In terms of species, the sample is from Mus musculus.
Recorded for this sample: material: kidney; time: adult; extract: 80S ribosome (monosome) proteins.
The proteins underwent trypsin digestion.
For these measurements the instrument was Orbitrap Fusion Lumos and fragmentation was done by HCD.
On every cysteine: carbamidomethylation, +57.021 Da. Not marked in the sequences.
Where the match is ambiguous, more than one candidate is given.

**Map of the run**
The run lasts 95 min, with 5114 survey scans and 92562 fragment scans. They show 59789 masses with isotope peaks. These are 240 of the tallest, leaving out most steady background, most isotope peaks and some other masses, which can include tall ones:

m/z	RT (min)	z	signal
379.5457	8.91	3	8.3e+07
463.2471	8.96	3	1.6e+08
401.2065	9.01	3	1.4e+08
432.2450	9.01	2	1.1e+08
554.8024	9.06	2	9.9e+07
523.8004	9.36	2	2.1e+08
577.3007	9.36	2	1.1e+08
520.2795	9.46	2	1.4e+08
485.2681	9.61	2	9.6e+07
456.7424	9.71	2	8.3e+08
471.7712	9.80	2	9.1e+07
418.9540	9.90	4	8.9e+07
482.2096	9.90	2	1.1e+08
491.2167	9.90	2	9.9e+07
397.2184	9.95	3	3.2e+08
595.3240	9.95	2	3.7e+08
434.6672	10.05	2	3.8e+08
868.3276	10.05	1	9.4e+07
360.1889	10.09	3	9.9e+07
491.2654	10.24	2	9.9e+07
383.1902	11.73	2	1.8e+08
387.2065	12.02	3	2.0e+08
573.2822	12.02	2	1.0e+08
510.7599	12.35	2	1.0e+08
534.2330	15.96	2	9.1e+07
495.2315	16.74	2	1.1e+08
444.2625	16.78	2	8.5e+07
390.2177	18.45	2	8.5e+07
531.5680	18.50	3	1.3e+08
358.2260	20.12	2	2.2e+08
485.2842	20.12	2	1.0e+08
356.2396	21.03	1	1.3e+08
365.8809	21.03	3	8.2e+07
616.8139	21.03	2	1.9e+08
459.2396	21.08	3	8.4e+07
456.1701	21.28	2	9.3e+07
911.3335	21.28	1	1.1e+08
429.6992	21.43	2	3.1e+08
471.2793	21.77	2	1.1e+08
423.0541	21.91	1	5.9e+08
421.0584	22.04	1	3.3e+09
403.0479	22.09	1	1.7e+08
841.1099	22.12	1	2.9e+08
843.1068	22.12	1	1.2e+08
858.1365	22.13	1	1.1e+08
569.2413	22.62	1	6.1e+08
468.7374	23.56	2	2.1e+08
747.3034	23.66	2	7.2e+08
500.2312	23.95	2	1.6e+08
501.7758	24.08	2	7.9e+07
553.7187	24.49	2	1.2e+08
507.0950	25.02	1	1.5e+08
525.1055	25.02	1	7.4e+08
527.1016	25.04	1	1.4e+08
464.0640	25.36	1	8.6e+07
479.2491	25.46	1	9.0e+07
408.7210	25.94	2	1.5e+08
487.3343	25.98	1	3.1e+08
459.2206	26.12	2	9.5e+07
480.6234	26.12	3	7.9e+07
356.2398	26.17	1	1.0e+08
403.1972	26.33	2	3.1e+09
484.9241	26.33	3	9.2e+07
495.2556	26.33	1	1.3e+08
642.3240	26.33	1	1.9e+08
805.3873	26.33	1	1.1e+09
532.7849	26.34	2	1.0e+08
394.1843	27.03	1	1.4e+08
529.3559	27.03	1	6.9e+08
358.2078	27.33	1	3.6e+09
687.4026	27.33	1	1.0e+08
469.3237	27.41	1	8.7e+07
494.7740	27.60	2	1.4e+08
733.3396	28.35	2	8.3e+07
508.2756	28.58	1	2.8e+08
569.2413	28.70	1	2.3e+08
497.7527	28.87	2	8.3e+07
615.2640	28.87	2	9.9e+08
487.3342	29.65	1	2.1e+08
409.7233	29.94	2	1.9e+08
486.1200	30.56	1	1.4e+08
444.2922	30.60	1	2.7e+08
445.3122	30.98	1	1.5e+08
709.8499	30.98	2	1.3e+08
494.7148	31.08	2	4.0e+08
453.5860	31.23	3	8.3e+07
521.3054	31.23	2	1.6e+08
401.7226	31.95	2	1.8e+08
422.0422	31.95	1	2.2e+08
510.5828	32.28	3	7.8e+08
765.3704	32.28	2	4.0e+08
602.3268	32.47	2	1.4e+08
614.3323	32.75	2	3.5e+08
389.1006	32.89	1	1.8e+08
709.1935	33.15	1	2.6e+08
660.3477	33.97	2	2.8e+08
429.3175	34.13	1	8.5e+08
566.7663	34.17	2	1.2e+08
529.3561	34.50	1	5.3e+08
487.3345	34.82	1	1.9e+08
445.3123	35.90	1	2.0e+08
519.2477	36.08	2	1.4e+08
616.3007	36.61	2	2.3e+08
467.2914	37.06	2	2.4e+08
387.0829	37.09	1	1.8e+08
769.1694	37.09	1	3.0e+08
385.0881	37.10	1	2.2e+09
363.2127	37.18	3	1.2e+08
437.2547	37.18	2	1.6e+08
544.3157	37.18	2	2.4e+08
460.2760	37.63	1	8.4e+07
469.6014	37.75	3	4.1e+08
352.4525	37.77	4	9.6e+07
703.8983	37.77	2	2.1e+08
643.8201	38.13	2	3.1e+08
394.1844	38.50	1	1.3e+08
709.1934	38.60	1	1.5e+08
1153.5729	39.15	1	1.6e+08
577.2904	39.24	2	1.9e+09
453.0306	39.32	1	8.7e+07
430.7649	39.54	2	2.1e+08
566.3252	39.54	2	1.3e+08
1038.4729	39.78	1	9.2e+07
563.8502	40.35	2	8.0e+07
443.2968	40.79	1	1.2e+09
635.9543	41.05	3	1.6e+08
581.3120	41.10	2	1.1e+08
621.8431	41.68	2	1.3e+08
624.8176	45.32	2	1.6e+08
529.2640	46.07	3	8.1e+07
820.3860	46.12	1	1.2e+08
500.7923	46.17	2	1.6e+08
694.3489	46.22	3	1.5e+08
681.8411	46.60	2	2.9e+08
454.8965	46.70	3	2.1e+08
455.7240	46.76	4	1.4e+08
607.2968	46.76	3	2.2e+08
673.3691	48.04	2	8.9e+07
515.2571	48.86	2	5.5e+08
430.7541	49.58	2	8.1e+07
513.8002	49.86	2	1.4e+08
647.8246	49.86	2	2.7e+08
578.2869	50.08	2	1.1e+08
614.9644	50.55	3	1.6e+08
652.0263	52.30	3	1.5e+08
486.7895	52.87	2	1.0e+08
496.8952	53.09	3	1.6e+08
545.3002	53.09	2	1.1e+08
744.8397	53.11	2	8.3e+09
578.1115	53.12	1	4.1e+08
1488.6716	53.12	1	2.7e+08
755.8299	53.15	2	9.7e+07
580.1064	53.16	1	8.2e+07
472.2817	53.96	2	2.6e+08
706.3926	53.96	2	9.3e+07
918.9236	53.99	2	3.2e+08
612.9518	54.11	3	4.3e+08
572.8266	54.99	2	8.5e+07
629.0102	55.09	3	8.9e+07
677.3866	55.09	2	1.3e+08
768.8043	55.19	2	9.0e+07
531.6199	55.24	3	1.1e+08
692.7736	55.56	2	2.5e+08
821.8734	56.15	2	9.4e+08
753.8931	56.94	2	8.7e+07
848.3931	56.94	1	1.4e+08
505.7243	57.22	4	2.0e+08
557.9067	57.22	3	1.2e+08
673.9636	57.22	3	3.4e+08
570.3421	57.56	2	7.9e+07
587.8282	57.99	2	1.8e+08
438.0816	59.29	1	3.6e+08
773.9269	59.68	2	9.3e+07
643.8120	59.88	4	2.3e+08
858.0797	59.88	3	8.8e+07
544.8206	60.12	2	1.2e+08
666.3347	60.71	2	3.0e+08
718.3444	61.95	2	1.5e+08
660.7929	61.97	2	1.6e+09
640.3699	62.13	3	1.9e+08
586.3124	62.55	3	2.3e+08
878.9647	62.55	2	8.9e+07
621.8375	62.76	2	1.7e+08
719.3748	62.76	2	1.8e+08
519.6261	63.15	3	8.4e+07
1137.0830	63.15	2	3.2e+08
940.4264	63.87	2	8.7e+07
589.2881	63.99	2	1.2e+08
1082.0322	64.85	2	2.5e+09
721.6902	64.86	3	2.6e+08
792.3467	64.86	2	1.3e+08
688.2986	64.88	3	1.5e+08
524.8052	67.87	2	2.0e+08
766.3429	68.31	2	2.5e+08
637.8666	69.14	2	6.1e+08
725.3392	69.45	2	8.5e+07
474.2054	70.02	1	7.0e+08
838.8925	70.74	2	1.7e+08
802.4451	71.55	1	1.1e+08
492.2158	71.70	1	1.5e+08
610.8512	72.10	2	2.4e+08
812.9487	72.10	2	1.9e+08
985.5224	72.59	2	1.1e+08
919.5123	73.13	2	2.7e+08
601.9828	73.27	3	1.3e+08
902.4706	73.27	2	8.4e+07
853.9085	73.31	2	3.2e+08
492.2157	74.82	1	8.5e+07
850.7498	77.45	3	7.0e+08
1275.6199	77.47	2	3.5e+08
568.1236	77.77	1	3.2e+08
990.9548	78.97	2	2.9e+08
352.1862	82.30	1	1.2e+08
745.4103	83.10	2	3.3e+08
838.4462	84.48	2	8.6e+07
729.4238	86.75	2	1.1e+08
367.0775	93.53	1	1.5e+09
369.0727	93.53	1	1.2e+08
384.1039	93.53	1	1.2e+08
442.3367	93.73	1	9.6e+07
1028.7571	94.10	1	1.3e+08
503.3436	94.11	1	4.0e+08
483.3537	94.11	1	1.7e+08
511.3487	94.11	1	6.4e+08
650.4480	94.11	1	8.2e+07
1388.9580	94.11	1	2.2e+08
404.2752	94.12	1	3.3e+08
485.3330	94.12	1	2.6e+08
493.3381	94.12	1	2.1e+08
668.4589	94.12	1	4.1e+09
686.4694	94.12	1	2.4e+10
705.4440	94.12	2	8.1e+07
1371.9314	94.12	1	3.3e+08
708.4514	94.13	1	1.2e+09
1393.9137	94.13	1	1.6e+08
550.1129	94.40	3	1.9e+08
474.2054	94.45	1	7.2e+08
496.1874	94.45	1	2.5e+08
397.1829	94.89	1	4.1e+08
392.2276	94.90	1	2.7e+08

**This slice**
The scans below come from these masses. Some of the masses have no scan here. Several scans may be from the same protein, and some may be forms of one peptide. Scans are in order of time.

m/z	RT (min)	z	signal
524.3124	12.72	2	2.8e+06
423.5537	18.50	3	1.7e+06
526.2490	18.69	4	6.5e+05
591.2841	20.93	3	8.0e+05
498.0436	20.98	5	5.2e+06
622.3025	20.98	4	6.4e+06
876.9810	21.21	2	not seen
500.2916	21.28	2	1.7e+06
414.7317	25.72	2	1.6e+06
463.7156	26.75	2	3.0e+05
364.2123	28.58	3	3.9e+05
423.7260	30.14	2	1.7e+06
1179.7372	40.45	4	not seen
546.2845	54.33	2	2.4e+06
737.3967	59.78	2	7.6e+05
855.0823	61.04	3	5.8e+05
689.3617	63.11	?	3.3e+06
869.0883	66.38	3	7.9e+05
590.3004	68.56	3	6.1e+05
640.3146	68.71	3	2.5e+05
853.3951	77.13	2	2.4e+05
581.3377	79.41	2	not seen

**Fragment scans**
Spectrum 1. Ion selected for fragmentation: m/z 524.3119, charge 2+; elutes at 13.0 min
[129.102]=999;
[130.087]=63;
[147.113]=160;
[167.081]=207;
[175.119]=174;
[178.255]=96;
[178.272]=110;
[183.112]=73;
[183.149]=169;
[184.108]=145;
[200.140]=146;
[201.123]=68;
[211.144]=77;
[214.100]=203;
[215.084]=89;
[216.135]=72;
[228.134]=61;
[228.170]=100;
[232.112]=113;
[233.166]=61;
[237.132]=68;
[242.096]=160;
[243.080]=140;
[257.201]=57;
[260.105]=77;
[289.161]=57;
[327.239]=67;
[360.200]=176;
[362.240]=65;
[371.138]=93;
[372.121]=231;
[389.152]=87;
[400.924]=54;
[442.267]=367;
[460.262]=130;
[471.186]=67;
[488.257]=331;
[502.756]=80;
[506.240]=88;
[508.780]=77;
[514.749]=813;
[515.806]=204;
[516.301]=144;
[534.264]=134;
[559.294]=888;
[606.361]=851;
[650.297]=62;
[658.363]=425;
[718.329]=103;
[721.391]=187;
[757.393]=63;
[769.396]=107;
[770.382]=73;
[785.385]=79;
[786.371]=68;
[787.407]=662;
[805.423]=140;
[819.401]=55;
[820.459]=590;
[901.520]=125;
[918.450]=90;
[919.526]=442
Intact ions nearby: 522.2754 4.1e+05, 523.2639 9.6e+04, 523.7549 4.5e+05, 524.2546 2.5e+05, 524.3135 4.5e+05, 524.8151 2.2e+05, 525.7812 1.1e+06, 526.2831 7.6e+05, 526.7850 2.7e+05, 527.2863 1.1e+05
Possible peptides: {"KVVDPFSKK": "near certain"}
Source protein: Small ribosomal subunit protein eS1 (Rps3a, P97351)
Fragment assignments: y1-H2O at 129.10, y1-NH3 at 130.09, y1 at 147.11, b2-NH3 at 211.14, b2 at 228.17, b3 at 327.24, y3 at 362.24, b4 at 442.27, y8++ at 460.26, prec-NH3++ at 515.81, y5 at 606.36, y6 at 721.39, y7 at 820.46, b8 at 901.52, y8 at 919.53

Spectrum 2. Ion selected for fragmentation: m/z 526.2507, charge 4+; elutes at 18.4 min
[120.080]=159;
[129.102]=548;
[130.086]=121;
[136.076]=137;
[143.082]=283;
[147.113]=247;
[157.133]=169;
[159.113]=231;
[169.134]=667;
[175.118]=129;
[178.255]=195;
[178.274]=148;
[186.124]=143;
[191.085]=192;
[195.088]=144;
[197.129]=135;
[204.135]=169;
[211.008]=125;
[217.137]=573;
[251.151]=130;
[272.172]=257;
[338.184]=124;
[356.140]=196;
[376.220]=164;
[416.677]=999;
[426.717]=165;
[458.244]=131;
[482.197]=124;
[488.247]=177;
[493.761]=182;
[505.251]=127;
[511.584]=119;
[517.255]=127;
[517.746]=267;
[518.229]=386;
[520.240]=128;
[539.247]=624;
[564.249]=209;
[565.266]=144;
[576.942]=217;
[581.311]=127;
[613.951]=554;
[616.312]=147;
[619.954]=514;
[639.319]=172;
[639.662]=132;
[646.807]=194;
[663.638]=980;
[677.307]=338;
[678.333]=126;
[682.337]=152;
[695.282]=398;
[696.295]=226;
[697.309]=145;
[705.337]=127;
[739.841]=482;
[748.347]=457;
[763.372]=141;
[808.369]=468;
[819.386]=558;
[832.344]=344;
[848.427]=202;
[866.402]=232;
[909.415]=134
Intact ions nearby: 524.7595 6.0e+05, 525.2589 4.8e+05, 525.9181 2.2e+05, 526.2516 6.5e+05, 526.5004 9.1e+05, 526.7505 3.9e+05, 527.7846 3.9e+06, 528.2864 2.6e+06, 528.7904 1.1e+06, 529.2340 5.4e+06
Possible peptides: {"LMELHGEGGSSGKAAGDETGAK": "near certain"}
Source protein: Small ribosomal subunit protein eS1 (Rps3a, P97351)
Fragment assignments: y1-H2O at 129.10, y1-NH3 at 130.09, y1 at 147.11, a2 at 217.14, y4 at 376.22, y18+++ at 539.25, y19+++ at 576.94, y20+++ at 619.95, y15++ at 646.81, y21+++ at 663.64, y7 at 677.31, y17++ at 739.84, y8 at 748.35, y18++ at 808.37, y9 at 819.39

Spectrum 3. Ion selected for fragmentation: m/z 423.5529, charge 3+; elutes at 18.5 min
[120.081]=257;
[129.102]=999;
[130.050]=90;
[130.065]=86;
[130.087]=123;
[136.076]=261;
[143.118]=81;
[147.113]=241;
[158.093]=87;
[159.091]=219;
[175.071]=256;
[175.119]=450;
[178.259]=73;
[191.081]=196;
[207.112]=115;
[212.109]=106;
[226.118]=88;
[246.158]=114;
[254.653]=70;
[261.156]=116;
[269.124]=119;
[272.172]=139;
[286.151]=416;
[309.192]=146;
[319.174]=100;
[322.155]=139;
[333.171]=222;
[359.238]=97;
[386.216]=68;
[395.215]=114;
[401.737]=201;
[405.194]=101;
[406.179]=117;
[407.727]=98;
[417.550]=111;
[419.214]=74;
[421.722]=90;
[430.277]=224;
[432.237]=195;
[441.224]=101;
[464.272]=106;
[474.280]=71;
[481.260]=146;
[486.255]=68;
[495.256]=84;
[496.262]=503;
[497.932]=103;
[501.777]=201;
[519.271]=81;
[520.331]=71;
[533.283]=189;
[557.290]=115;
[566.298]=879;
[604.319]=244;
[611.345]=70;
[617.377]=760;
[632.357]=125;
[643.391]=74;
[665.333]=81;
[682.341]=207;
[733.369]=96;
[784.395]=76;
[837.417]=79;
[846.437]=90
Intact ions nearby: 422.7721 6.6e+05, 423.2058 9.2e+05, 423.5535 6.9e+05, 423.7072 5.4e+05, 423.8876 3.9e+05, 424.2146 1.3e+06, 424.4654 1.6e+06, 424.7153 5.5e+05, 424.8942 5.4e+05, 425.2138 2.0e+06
Possible peptides: {"HERIEATWAR": "near certain"}
Source protein: Large ribosomal subunit protein bL17m (Mrpl17, Q9D8P4)
Fragment assignments: y1-NH3 at 158.09, imm(W) at 159.09, y1 at 175.12, b3++ at 212.11, y2 at 246.16, b5++ at 333.17, a3 at 395.22, b3-H2O at 405.19, b3-NH3 at 406.18, prec-H2O+++ at 417.55, b7++ at 419.21, y3 at 432.24, y8++ at 501.78, b4-NH3 at 519.27, y4 at 533.28, y9-H2O++ at 557.29, y9++ at 566.30, y5 at 604.32, b5 at 665.33, y6 at 733.37, b7 at 837.42, y7 at 846.44

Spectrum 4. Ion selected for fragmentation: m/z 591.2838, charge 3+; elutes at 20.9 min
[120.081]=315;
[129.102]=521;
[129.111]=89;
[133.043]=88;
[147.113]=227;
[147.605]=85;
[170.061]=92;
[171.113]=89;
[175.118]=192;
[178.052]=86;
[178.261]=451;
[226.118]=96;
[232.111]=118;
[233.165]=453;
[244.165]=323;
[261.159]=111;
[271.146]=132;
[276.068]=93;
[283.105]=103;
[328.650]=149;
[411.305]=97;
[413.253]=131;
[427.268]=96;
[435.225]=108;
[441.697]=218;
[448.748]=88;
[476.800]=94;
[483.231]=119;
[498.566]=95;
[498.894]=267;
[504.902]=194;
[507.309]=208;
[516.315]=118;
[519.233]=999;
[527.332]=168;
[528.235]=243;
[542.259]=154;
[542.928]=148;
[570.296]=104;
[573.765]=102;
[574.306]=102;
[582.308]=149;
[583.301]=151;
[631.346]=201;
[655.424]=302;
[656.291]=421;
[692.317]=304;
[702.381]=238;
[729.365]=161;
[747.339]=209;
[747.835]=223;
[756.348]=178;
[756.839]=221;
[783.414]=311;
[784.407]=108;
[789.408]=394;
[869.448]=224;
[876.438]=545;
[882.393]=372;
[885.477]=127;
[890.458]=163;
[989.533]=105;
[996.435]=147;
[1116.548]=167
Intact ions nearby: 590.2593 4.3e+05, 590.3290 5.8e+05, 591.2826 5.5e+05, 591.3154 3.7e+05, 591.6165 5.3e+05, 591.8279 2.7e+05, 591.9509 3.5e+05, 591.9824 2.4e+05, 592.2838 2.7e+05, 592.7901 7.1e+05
Possible peptides: {"FLQCVKNPEHPSCR": "near certain"}
Source protein: ADP-ribosyl cyclase/cyclic ADP-ribose hydrolase 1 (Cd38, P56528)
Fragment assignments: imm(F) at 120.08, imm(C(cam)) at 133.04, y1 at 175.12, a2 at 233.17, b2 at 261.16, y5++ at 328.65, y7++ at 441.70, y4 at 519.23, y13+++ at 542.26, y5 at 656.29, y11++ at 692.32, y12-H2O++ at 747.34, y12-NH3++ at 747.84, y12++ at 756.35, y7 at 882.39, b7 at 890.46, y8 at 996.44, b9 at 1116.55

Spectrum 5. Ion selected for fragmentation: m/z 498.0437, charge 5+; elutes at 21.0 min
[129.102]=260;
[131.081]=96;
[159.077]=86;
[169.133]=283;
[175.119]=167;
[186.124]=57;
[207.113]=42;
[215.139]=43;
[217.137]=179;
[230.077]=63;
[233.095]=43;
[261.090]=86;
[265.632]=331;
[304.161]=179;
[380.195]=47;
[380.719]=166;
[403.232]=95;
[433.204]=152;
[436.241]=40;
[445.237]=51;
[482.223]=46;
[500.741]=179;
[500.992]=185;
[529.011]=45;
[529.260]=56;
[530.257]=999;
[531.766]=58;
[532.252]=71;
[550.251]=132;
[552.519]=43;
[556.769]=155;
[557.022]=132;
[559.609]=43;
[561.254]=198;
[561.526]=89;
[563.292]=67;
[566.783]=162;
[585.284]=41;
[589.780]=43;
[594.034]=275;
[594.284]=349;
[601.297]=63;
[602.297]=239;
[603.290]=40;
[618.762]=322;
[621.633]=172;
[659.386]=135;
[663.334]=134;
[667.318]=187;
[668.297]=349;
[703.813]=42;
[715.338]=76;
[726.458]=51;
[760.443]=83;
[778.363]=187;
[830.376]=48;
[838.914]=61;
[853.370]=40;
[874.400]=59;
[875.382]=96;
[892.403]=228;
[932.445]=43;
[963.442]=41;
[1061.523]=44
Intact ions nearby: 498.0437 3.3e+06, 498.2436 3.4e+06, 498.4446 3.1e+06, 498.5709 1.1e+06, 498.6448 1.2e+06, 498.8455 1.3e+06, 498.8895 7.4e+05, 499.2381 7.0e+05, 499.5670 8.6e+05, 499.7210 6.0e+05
Against scan 2, this peptide measures about 384.21 Da heavier. Moved by the same mass, divided by the ion's charge: that scan's y7 to 1061.52 (y10 here), y15++ to 838.91 (y18++ here), y18+++ to 667.32 (y21+++ here).
Possible peptides: {"LMELHGEGGSSGKAAGDETGAKVER": "near certain"}
Source protein: Small ribosomal subunit protein eS1 (Rps3a, P97351)
Fragment assignments: y1 at 175.12, a2 at 217.14, y2 at 304.16, ELH internal at 380.20, y7++ at 380.72, y3 at 403.23, y8-H2O++ at 436.24, y8++ at 445.24, y18+++ at 559.61, y11++ at 566.78, y12++ at 602.30, y20+++ at 621.63, y6 at 659.39, b6-H2O at 663.33, y21+++ at 667.32, y18++ at 838.91, y10 at 1061.52

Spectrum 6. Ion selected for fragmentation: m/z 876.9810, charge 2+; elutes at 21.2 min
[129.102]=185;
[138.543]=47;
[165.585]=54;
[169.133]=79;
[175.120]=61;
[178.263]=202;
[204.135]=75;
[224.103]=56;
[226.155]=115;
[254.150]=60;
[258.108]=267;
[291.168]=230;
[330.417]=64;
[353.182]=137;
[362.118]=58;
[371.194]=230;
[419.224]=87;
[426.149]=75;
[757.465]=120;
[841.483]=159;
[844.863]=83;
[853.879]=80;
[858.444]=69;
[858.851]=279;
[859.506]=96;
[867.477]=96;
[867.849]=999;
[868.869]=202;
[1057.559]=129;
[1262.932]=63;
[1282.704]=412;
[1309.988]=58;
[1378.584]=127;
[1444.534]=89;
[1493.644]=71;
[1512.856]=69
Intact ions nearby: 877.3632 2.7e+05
Possible peptides: unidentified

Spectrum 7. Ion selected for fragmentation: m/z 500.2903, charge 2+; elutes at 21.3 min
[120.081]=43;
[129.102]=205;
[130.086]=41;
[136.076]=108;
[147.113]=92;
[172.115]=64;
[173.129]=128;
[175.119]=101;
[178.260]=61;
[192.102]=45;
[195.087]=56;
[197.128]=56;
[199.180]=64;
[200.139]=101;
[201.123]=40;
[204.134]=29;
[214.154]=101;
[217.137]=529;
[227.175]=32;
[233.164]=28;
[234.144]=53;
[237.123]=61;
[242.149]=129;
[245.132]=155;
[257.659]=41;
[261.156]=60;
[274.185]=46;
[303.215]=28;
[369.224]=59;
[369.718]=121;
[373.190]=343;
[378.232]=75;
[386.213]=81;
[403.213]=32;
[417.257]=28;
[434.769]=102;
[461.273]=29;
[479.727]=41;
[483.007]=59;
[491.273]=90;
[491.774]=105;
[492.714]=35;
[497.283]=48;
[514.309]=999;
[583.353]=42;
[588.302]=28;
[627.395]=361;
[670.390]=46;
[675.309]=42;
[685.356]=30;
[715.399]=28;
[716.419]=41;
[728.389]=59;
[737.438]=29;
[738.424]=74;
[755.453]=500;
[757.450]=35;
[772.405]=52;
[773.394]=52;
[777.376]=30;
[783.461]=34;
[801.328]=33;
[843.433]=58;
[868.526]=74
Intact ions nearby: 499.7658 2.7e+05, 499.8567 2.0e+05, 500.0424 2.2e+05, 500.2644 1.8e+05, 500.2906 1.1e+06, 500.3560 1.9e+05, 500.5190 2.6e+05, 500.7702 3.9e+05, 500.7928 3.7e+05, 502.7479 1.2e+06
Possible peptides: {"MLQIPNRK": "near certain"}
Source protein: Large ribosomal subunit protein bL17m (Mrpl17, Q9D8P4)
Fragment assignments: y1-H2O at 129.10, y1-NH3 at 130.09, y1 at 147.11, LQ-CO internal at 214.15, a2 at 217.14, LQ internal at 242.15, b2 at 245.13, y4++ at 257.66, y2 at 303.22, y6-NH3++ at 369.72, b3 at 373.19, y6++ at 378.23, y3 at 417.26, y7++ at 434.77, prec-NH3++ at 491.77, y4-NH3 at 497.28, y4 at 514.31, y5 at 627.40, y6-NH3 at 738.42, y6 at 755.45

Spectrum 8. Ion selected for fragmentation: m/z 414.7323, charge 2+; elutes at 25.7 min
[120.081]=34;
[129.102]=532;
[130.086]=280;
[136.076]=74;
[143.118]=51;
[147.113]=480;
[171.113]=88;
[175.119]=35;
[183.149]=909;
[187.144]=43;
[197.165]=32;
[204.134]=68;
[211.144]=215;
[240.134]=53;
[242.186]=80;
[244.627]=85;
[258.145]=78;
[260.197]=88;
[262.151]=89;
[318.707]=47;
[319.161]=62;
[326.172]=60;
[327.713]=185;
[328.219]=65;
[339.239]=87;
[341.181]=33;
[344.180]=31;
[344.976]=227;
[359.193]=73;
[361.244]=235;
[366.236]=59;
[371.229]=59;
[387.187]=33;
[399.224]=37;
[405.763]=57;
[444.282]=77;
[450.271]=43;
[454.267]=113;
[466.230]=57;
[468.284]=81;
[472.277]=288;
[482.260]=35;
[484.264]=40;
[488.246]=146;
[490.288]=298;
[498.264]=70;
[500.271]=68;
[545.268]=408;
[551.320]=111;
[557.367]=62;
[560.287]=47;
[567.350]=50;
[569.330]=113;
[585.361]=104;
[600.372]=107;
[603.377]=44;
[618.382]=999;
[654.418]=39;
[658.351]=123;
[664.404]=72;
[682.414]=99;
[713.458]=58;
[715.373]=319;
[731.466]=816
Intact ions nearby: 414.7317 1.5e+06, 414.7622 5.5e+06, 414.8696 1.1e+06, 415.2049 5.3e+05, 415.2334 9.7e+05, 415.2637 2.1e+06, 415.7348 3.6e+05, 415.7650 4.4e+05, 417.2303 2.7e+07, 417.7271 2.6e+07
Possible peptides: {"LGLGPESR": "very likely"}
Source protein: Large ribosomal subunit protein bL17m (Mrpl17, Q9D8P4)
Fragment assignments: a2 at 143.12, b2 at 171.11, y1 at 175.12, y4++ at 244.63, y2 at 262.15, y4 at 488.25, y5 at 545.27, y6 at 658.35, y7 at 715.37

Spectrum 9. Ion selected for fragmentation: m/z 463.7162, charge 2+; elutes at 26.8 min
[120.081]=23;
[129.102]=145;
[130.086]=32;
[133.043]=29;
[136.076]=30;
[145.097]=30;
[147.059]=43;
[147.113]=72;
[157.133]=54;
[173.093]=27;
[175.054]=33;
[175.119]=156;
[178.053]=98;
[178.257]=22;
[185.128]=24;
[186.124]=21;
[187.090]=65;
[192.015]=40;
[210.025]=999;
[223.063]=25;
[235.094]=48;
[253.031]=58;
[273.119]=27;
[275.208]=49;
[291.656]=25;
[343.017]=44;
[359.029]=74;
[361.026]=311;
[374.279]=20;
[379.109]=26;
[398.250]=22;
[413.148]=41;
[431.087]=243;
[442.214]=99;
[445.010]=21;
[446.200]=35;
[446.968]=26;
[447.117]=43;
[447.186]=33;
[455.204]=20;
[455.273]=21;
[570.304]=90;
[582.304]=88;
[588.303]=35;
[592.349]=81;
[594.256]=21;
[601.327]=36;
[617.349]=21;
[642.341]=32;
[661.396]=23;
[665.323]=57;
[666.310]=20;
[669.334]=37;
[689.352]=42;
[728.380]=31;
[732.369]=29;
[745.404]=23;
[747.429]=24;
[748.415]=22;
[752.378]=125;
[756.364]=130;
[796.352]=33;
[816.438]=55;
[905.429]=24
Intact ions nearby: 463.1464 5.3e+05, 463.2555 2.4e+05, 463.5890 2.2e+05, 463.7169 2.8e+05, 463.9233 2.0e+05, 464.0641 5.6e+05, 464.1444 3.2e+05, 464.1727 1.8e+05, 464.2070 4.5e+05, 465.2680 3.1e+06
Possible peptides: {"[Carbamyl]-MCSMVKK": "toss-up"}
Source protein: Small ribosomal subunit protein eS1 (Rps3a, P97351), if the peptide is right
Fragment assignments: y1-H2O at 129.10, y1-NH3 at 130.09, imm(C(cam)) at 133.04, a1 at 147.06, y1 at 147.11, b1 at 175.05, y2 at 275.21, y3 at 374.28, prec-NH3++ at 455.20, y5 at 592.35, y6 at 752.38

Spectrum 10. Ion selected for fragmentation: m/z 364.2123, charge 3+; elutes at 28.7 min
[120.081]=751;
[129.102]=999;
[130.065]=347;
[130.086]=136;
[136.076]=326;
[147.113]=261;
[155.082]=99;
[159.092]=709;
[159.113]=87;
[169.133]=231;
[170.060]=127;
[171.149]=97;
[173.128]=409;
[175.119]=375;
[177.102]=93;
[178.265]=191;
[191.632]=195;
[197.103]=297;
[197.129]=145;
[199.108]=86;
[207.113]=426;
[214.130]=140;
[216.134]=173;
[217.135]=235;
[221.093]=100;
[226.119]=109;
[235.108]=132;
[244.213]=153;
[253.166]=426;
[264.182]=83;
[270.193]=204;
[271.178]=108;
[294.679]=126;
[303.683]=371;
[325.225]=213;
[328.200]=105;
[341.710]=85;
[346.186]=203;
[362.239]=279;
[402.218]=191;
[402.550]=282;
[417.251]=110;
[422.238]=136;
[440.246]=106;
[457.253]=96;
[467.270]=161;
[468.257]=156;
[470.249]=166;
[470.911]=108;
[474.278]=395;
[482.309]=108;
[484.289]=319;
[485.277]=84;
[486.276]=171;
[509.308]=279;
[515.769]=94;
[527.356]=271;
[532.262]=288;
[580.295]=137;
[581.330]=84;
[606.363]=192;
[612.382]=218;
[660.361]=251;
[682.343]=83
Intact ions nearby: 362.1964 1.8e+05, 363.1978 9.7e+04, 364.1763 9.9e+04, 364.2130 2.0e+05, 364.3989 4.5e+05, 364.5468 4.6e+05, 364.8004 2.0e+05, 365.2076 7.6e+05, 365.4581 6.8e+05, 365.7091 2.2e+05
Compared with scan 1, the neutral mass is about 43.01 Da heavier. Shared peaks include scan 1's y1, y3 and y5. Moved by the same mass: that scan's b2 to 271.18, b4 to 485.28.
Possible peptides: {"K[Carbamyl]VVDPFSKK": "likely", "[Carbamyl]-KVVDPFSKK": "long shot"}
The peaks do not settle the modification site.
Source protein: Small ribosomal subunit protein eS1 (Rps3a, P97351)
Fragment assignments (first sequence): imm(F) at 120.08, y1-H2O at 129.10, y1-NH3 at 130.09, y1 at 147.11, b2-H2O at 253.17, b2 at 271.18, y5-H2O++ at 294.68, y5++ at 303.68, y3 at 362.24, y7-NH3++ at 402.22, b4-H2O at 467.27, b4 at 485.28, y4 at 509.31, y5 at 606.36

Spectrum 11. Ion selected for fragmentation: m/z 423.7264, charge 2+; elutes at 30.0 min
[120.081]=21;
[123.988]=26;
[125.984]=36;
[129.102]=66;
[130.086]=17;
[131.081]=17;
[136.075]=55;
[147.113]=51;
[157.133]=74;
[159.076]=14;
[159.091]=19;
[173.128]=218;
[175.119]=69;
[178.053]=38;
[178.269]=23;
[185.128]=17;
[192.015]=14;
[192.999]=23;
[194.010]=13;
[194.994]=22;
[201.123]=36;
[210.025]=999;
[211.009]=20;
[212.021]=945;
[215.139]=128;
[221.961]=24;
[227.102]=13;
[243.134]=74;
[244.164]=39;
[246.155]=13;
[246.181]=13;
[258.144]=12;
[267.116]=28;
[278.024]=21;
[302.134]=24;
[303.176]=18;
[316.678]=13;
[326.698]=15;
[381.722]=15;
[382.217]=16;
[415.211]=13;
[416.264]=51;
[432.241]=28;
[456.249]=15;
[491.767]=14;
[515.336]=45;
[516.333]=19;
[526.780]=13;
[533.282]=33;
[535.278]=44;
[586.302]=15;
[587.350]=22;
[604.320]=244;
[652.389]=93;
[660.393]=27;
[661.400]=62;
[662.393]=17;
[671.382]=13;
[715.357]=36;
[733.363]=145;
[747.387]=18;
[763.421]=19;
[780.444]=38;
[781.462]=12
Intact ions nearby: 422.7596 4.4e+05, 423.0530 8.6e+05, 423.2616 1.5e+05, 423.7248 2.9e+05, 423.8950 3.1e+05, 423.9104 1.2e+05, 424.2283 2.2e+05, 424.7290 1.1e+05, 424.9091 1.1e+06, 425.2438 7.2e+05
Compared with scan 3, this peptide measures about 422.20 Da lighter. The peaks in common include that scan's y1, y2, y4, y5 and y6. Moved by the same mass: that scan's b5 to 243.13 (b2 here).
Possible peptides: {"IEATWAR": "near certain"}
Source protein: Large ribosomal subunit protein bL17m (Mrpl17, Q9D8P4)
Fragment assignments: imm(W) at 159.09, y1 at 175.12, a2 at 215.14, b2 at 243.13, y2 at 246.16, y4 at 533.28, y5-H2O at 586.30, y5 at 604.32, y6-H2O at 715.36, y6 at 733.36

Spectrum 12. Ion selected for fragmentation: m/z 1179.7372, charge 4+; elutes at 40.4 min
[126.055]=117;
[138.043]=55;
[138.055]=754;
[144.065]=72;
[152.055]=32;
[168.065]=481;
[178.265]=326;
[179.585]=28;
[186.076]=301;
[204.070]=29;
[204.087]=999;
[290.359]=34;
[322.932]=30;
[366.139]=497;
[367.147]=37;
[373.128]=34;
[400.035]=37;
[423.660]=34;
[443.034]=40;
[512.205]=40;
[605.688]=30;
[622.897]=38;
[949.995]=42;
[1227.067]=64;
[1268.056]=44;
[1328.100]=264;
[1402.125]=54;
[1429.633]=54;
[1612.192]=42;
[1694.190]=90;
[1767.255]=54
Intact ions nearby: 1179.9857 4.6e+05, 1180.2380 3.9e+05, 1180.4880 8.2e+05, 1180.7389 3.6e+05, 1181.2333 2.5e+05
Possible peptides: unknown

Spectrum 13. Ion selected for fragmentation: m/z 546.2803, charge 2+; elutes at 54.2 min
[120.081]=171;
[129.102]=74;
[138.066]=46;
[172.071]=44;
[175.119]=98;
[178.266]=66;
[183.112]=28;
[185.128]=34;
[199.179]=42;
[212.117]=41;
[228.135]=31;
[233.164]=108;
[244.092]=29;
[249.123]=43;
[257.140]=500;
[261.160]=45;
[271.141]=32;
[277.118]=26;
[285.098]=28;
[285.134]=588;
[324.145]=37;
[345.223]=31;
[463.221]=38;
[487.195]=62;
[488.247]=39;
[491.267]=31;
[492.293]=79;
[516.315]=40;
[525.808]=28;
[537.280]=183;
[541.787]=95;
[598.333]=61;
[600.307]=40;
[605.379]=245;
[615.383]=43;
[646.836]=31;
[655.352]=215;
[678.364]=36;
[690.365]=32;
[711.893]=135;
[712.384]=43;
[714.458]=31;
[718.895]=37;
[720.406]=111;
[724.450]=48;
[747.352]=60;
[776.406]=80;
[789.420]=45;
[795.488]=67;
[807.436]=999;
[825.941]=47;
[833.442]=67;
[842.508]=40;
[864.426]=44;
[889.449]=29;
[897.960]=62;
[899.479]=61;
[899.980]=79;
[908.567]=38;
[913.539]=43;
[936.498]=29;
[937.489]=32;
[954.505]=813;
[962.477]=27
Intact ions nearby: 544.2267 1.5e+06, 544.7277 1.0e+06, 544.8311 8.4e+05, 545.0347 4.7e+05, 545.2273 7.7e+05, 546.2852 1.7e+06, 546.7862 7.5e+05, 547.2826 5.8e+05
Possible peptides: {"HFSDIFLGR": "very likely"}
Source protein: ADP-ribosyl cyclase/cyclic ADP-ribose hydrolase 1 (Cd38, P56528)
Fragment assignments: imm(F) at 120.08, y1 at 175.12, IF-CO internal at 233.16, a2 at 257.14, IF internal at 261.16, b2 at 285.13, y3 at 345.22, FSDI internal at 463.22, b4 at 487.20, y4 at 492.29, prec-H2O++ at 537.28, y5 at 605.38, y6 at 720.41, b6 at 747.35, y7-H2O at 789.42, y7 at 807.44, y8-H2O at 936.50, y8 at 954.51

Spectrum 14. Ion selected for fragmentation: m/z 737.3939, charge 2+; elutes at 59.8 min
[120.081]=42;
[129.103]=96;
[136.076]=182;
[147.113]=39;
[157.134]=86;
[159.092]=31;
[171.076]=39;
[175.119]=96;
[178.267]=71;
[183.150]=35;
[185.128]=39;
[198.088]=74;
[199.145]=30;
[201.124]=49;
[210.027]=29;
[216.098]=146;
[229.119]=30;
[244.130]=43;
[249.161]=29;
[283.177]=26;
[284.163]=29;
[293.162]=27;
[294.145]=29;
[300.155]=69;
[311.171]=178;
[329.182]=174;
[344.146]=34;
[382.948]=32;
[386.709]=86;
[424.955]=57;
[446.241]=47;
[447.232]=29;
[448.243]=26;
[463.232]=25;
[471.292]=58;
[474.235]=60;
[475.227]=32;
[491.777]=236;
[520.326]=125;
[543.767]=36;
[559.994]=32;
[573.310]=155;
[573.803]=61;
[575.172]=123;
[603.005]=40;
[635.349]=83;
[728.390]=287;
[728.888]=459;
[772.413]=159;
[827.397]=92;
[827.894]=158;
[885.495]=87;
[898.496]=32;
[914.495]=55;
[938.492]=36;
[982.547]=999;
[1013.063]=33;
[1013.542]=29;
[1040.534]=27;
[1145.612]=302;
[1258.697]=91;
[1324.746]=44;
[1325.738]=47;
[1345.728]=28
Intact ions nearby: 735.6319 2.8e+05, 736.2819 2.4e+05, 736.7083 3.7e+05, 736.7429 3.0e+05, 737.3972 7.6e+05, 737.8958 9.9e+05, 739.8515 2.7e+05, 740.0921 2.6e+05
Possible peptides: {"QSIYPLHDVFVR": "near certain"}
Source protein: Small ribosomal subunit protein eS1 (Rps3a, P97351)
Fragment assignments: imm(F) at 120.08, imm(Y) at 136.08, y1 at 175.12, b2-H2O at 198.09, SI internal at 201.12, b2 at 216.10, b3-H2O at 311.17, b3 at 329.18, y6++ at 386.71, PLHD internal at 463.23, b4-H2O at 474.24, y8++ at 491.78, y4 at 520.33, y9++ at 573.31, y5 at 635.35, prec-H2O++ at 728.39, prec-NH3++ at 728.89, y6 at 772.41, y7 at 885.50, y8 at 982.55, y9 at 1145.61, y10 at 1258.70, y11 at 1345.73

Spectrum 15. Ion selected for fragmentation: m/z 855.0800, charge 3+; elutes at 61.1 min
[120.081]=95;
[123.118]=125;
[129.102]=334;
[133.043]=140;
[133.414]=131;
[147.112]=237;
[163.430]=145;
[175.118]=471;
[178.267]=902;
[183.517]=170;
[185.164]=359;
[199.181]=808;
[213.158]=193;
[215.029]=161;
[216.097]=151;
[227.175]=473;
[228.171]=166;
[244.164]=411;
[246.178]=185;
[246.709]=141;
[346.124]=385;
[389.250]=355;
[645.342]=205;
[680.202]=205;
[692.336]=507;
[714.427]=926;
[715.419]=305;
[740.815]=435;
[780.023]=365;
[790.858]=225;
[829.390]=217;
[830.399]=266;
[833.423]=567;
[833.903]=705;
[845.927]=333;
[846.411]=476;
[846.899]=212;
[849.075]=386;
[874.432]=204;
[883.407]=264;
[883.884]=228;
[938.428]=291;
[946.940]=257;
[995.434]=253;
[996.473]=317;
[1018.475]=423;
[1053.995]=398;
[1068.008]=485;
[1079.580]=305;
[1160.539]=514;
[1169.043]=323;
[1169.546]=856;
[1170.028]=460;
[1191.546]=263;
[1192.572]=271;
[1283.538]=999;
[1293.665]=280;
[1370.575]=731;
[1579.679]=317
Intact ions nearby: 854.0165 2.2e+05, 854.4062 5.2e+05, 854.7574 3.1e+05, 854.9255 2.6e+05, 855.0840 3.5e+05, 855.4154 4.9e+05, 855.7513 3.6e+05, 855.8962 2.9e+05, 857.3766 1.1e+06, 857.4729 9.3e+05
Possible peptides: {"LITEDVQGKN[Deamidated]CLTNFHGMDLTR": "likely", "LITEDVQ[Deamidated]GKNCLTNFHGMDLTR": "long shot"}
The peaks do not settle the modification site.
Source protein: Small ribosomal subunit protein eS1 (Rps3a, P97351)
Fragment assignments (first sequence): imm(F) at 120.08, imm(C(cam)) at 133.04, y1 at 175.12, a2 at 199.18, b2 at 227.18, TED internal at 346.12, y3 at 389.25, y6 at 692.34, y7 at 829.39, prec-H2O+++ at 849.08, y16-NH3++ at 938.43, y16++ at 946.94, y17++ at 996.47, y18++ at 1054.00, y20++ at 1169.04, y20++ 13C at 1169.55, y10 at 1191.55, y13 at 1579.68

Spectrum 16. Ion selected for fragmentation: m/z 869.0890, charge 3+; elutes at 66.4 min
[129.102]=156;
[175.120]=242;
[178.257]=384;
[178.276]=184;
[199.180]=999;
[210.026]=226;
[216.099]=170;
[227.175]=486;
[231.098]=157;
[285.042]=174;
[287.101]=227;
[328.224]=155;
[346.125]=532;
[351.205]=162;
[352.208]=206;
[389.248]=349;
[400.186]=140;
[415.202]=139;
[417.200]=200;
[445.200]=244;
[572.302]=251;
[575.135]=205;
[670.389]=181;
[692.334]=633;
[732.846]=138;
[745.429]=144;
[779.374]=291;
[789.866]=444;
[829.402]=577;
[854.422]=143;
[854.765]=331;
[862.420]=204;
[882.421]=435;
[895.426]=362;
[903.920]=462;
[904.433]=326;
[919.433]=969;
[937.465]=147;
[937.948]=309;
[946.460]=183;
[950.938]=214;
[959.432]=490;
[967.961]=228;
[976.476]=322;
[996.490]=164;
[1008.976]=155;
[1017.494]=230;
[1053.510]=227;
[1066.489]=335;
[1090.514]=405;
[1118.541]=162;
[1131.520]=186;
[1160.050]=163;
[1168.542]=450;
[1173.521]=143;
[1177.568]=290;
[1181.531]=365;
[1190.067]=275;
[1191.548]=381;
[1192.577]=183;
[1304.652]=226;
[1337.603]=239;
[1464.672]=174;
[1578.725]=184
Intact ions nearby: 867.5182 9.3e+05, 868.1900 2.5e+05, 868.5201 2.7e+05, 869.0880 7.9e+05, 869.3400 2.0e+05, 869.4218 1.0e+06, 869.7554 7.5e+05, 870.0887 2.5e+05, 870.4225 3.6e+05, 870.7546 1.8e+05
Possible peptides: {"LITEDVQGK[Carbamyl]NCLTNFHGMDLTR": "very likely"}
Source protein: Small ribosomal subunit protein eS1 (Rps3a, P97351)
Fragment assignments: y1 at 175.12, a2 at 199.18, TN internal at 216.10, b2 at 227.18, TE internal at 231.10, b3 at 328.22, TED internal at 346.13, y3 at 389.25, DVQG internal at 400.19, y7++ at 415.20, b5 at 572.30, y6 at 692.33, y12++ at 732.85, y13++ at 789.87, y7 at 829.40, y15-NH3++ at 895.43, y15++ at 903.92, y8-NH3 at 959.43, y16++ at 967.96, y8 at 976.48, y17-NH3++ at 1008.98, y17++ at 1017.49, y18-NH3++ at 1066.49, y9 at 1090.51, y20-NH3++ at 1181.53, y20++ at 1190.07, y10 at 1191.55, y11 at 1304.65, y12 at 1464.67, y13 at 1578.73

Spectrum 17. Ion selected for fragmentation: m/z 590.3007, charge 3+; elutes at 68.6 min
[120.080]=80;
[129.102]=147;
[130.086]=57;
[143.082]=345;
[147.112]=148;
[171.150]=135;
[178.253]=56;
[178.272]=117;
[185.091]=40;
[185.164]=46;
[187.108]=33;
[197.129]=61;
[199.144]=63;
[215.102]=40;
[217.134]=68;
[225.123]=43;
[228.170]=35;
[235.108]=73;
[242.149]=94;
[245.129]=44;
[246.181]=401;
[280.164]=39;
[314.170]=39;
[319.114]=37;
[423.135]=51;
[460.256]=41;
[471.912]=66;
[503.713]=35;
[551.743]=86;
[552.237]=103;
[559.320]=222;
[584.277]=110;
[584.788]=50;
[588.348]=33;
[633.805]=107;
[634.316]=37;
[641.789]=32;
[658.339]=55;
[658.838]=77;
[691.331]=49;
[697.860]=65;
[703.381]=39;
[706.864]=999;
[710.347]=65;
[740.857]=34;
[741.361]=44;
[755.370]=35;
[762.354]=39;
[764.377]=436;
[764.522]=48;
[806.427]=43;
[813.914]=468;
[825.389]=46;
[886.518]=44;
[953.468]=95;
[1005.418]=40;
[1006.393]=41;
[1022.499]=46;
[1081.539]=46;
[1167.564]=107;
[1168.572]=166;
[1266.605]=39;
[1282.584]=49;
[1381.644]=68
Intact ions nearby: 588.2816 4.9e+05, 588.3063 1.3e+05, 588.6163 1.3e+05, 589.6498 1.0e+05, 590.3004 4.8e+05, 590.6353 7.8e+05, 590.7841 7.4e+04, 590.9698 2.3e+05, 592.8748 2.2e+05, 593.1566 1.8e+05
Possible peptides: {"[Carbamyl]-VVDPFSKKDWYDVK": "likely"}
Source protein: Small ribosomal subunit protein eS1 (Rps3a, P97351), if the peptide is right
Fragment assignments: imm(F) at 120.08, y1-H2O at 129.10, y1-NH3 at 130.09, b1 at 143.08, y1 at 147.11, VD-CO internal at 187.11, VD internal at 215.10, PF-CO internal at 217.13, y2-H2O at 228.17, FS internal at 235.11, b2 at 242.15, PF internal at 245.13, y2 at 246.18, PFSK internal at 460.26, PFSKK internal at 588.35, y10++ at 658.34, y10++ 13C at 658.84, y11-H2O++ at 697.86, PFSKKD internal at 703.38, y11++ at 706.86, y5 at 710.35, y12-H2O++ at 755.37, b12++ at 762.35, y12++ at 764.38, y13++ at 813.91, y6 at 825.39, y7 at 953.47

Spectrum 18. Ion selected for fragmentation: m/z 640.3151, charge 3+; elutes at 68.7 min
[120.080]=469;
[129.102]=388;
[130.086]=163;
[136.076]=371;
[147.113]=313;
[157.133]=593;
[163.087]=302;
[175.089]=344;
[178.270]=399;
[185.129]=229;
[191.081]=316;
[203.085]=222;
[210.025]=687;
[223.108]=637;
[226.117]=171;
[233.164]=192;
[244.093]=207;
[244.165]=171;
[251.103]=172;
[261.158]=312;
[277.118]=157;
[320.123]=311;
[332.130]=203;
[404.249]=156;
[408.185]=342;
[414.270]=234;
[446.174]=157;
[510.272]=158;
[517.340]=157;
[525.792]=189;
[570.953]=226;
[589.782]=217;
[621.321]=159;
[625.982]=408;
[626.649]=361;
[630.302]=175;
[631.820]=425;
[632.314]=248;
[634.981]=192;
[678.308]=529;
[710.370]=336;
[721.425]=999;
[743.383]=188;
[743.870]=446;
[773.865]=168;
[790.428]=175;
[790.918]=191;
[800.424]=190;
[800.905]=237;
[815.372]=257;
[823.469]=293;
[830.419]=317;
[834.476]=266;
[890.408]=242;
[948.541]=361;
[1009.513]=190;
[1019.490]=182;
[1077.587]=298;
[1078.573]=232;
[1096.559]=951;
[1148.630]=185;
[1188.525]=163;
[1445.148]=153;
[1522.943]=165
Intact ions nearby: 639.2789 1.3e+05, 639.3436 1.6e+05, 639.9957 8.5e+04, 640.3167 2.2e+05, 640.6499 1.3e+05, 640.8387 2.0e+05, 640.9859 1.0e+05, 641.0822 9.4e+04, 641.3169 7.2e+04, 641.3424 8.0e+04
Possible peptides: {"[Carbamyl]-FELGKLMELHGEGGSSGK": "toss-up"}
Source protein: Small ribosomal subunit protein eS1 (Rps3a, P97351), if the peptide is right
Fragment assignments: imm(F) at 120.08, y1-H2O at 129.10, y1-NH3 at 130.09, y1 at 147.11, a1 at 163.09, b1 at 191.08, GEG internal at 244.09, b2 at 320.12, y9++ at 408.19, b10++ at 621.32, y8 at 678.31, y15++ at 743.87, y12 at 1188.53

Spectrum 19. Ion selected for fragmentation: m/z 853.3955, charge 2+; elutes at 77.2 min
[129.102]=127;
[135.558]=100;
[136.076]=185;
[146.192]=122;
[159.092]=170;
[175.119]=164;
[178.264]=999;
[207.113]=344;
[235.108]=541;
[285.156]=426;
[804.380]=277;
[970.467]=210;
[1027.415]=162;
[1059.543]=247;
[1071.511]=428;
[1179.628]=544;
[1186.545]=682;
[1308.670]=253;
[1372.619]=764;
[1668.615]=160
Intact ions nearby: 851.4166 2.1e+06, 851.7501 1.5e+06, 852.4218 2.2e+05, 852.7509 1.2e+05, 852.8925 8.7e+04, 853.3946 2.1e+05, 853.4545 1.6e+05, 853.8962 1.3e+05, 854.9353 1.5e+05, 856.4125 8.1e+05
Possible peptides: {"AYVWDTDQEYLFR": "near certain"}
Source protein: Collectrin (Cltrn, Q9ESG4)
Fragment assignments: imm(Y) at 136.08, imm(W) at 159.09, y1 at 175.12, a2 at 207.11, b2 at 235.11, y7 at 970.47, y8 at 1071.51, y9 at 1186.55, y10 at 1372.62

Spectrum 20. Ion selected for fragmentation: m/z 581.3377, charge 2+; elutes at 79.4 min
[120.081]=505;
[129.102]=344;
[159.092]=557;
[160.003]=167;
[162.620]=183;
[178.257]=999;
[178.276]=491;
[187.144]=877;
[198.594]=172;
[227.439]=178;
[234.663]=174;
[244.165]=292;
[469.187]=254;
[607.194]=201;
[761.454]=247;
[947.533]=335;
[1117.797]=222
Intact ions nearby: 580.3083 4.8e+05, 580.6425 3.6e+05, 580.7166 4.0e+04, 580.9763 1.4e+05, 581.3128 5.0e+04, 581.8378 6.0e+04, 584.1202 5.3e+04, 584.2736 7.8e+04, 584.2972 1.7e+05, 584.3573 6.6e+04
Possible peptides: {"TLWSLVAFPK": "likely"}
Source protein: Cullin-5 (Cul5, Q9D5V5), if the peptide is right
Fragment assignments: imm(F) at 120.08, y1-H2O at 129.10, imm(W) at 159.09, a2 at 187.14, y2 at 244.17, y7 at 761.45, y8 at 947.53

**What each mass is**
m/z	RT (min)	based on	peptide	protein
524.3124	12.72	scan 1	KVVDPFSKK	Rps3a
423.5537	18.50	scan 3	HERIEATWAR	Mrpl17
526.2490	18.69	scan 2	LMELHGEGGSSGKAAGDETGAK	Rps3a
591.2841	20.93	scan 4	FLQCVKNPEHPSCR	Cd38
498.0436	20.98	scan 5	LMELHGEGGSSGKAAGDETGAKVER	Rps3a
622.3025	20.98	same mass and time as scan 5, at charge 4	LMELHGEGGSSGKAAGDETGAKVER	Rps3a
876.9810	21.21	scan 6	unknown	-
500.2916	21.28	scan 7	MLQIPNRK	Mrpl17
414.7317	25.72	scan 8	LGLGPESR	Mrpl17
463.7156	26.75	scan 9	[Carbamyl]-MCSMVKK (only a guess)	Rps3a, if the peptide is right
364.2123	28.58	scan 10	K[Carbamyl]VVDPFSKK (site uncertain)	Rps3a
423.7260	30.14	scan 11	IEATWAR	Mrpl17
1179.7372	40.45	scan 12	unknown	-
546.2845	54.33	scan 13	HFSDIFLGR	Cd38
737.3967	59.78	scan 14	QSIYPLHDVFVR	Rps3a
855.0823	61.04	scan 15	LITEDVQGKN[Deamidated]CLTNFHGMDLTR (site uncertain)	Rps3a
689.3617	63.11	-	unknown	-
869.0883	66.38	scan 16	LITEDVQGK[Carbamyl]NCLTNFHGMDLTR	Rps3a
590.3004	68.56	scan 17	[Carbamyl]-VVDPFSKKDWYDVK (uncertain)	Rps3a, if the peptide is right
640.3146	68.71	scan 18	[Carbamyl]-FELGKLMELHGEGGSSGK (only a guess)	Rps3a, if the peptide is right
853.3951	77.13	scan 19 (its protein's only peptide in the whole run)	AYVWDTDQEYLFR	Cltrn (rests on one peptide)
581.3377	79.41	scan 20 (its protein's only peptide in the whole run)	TLWSLVAFPK (uncertain)	Cul5, if the peptide is right (rests on one peptide)

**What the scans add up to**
- Scans 1, 2, 5, 10, 14, 15 and 16: 5 peptides of Small ribosomal subunit protein eS1 (Rps3a, P97351). These scans cover residues 20-28, 86-107, 202-213 and 228-252 of its 264 residues. Scans 9, 17 and 18 may belong here too.
- Scans 3, 7, 8 and 11: 4 peptides of Large ribosomal subunit protein bL17m (Mrpl17, Q9D8P4). These scans cover residues 18-25, 39-48 and 107-114 of its 176 residues.
- Scans 4 and 13: 2 peptides of ADP-ribosyl cyclase/cyclic ADP-ribose hydrolase 1 (Cd38, P56528). These scans cover residues 61-69 and 288-301 of its 304 residues.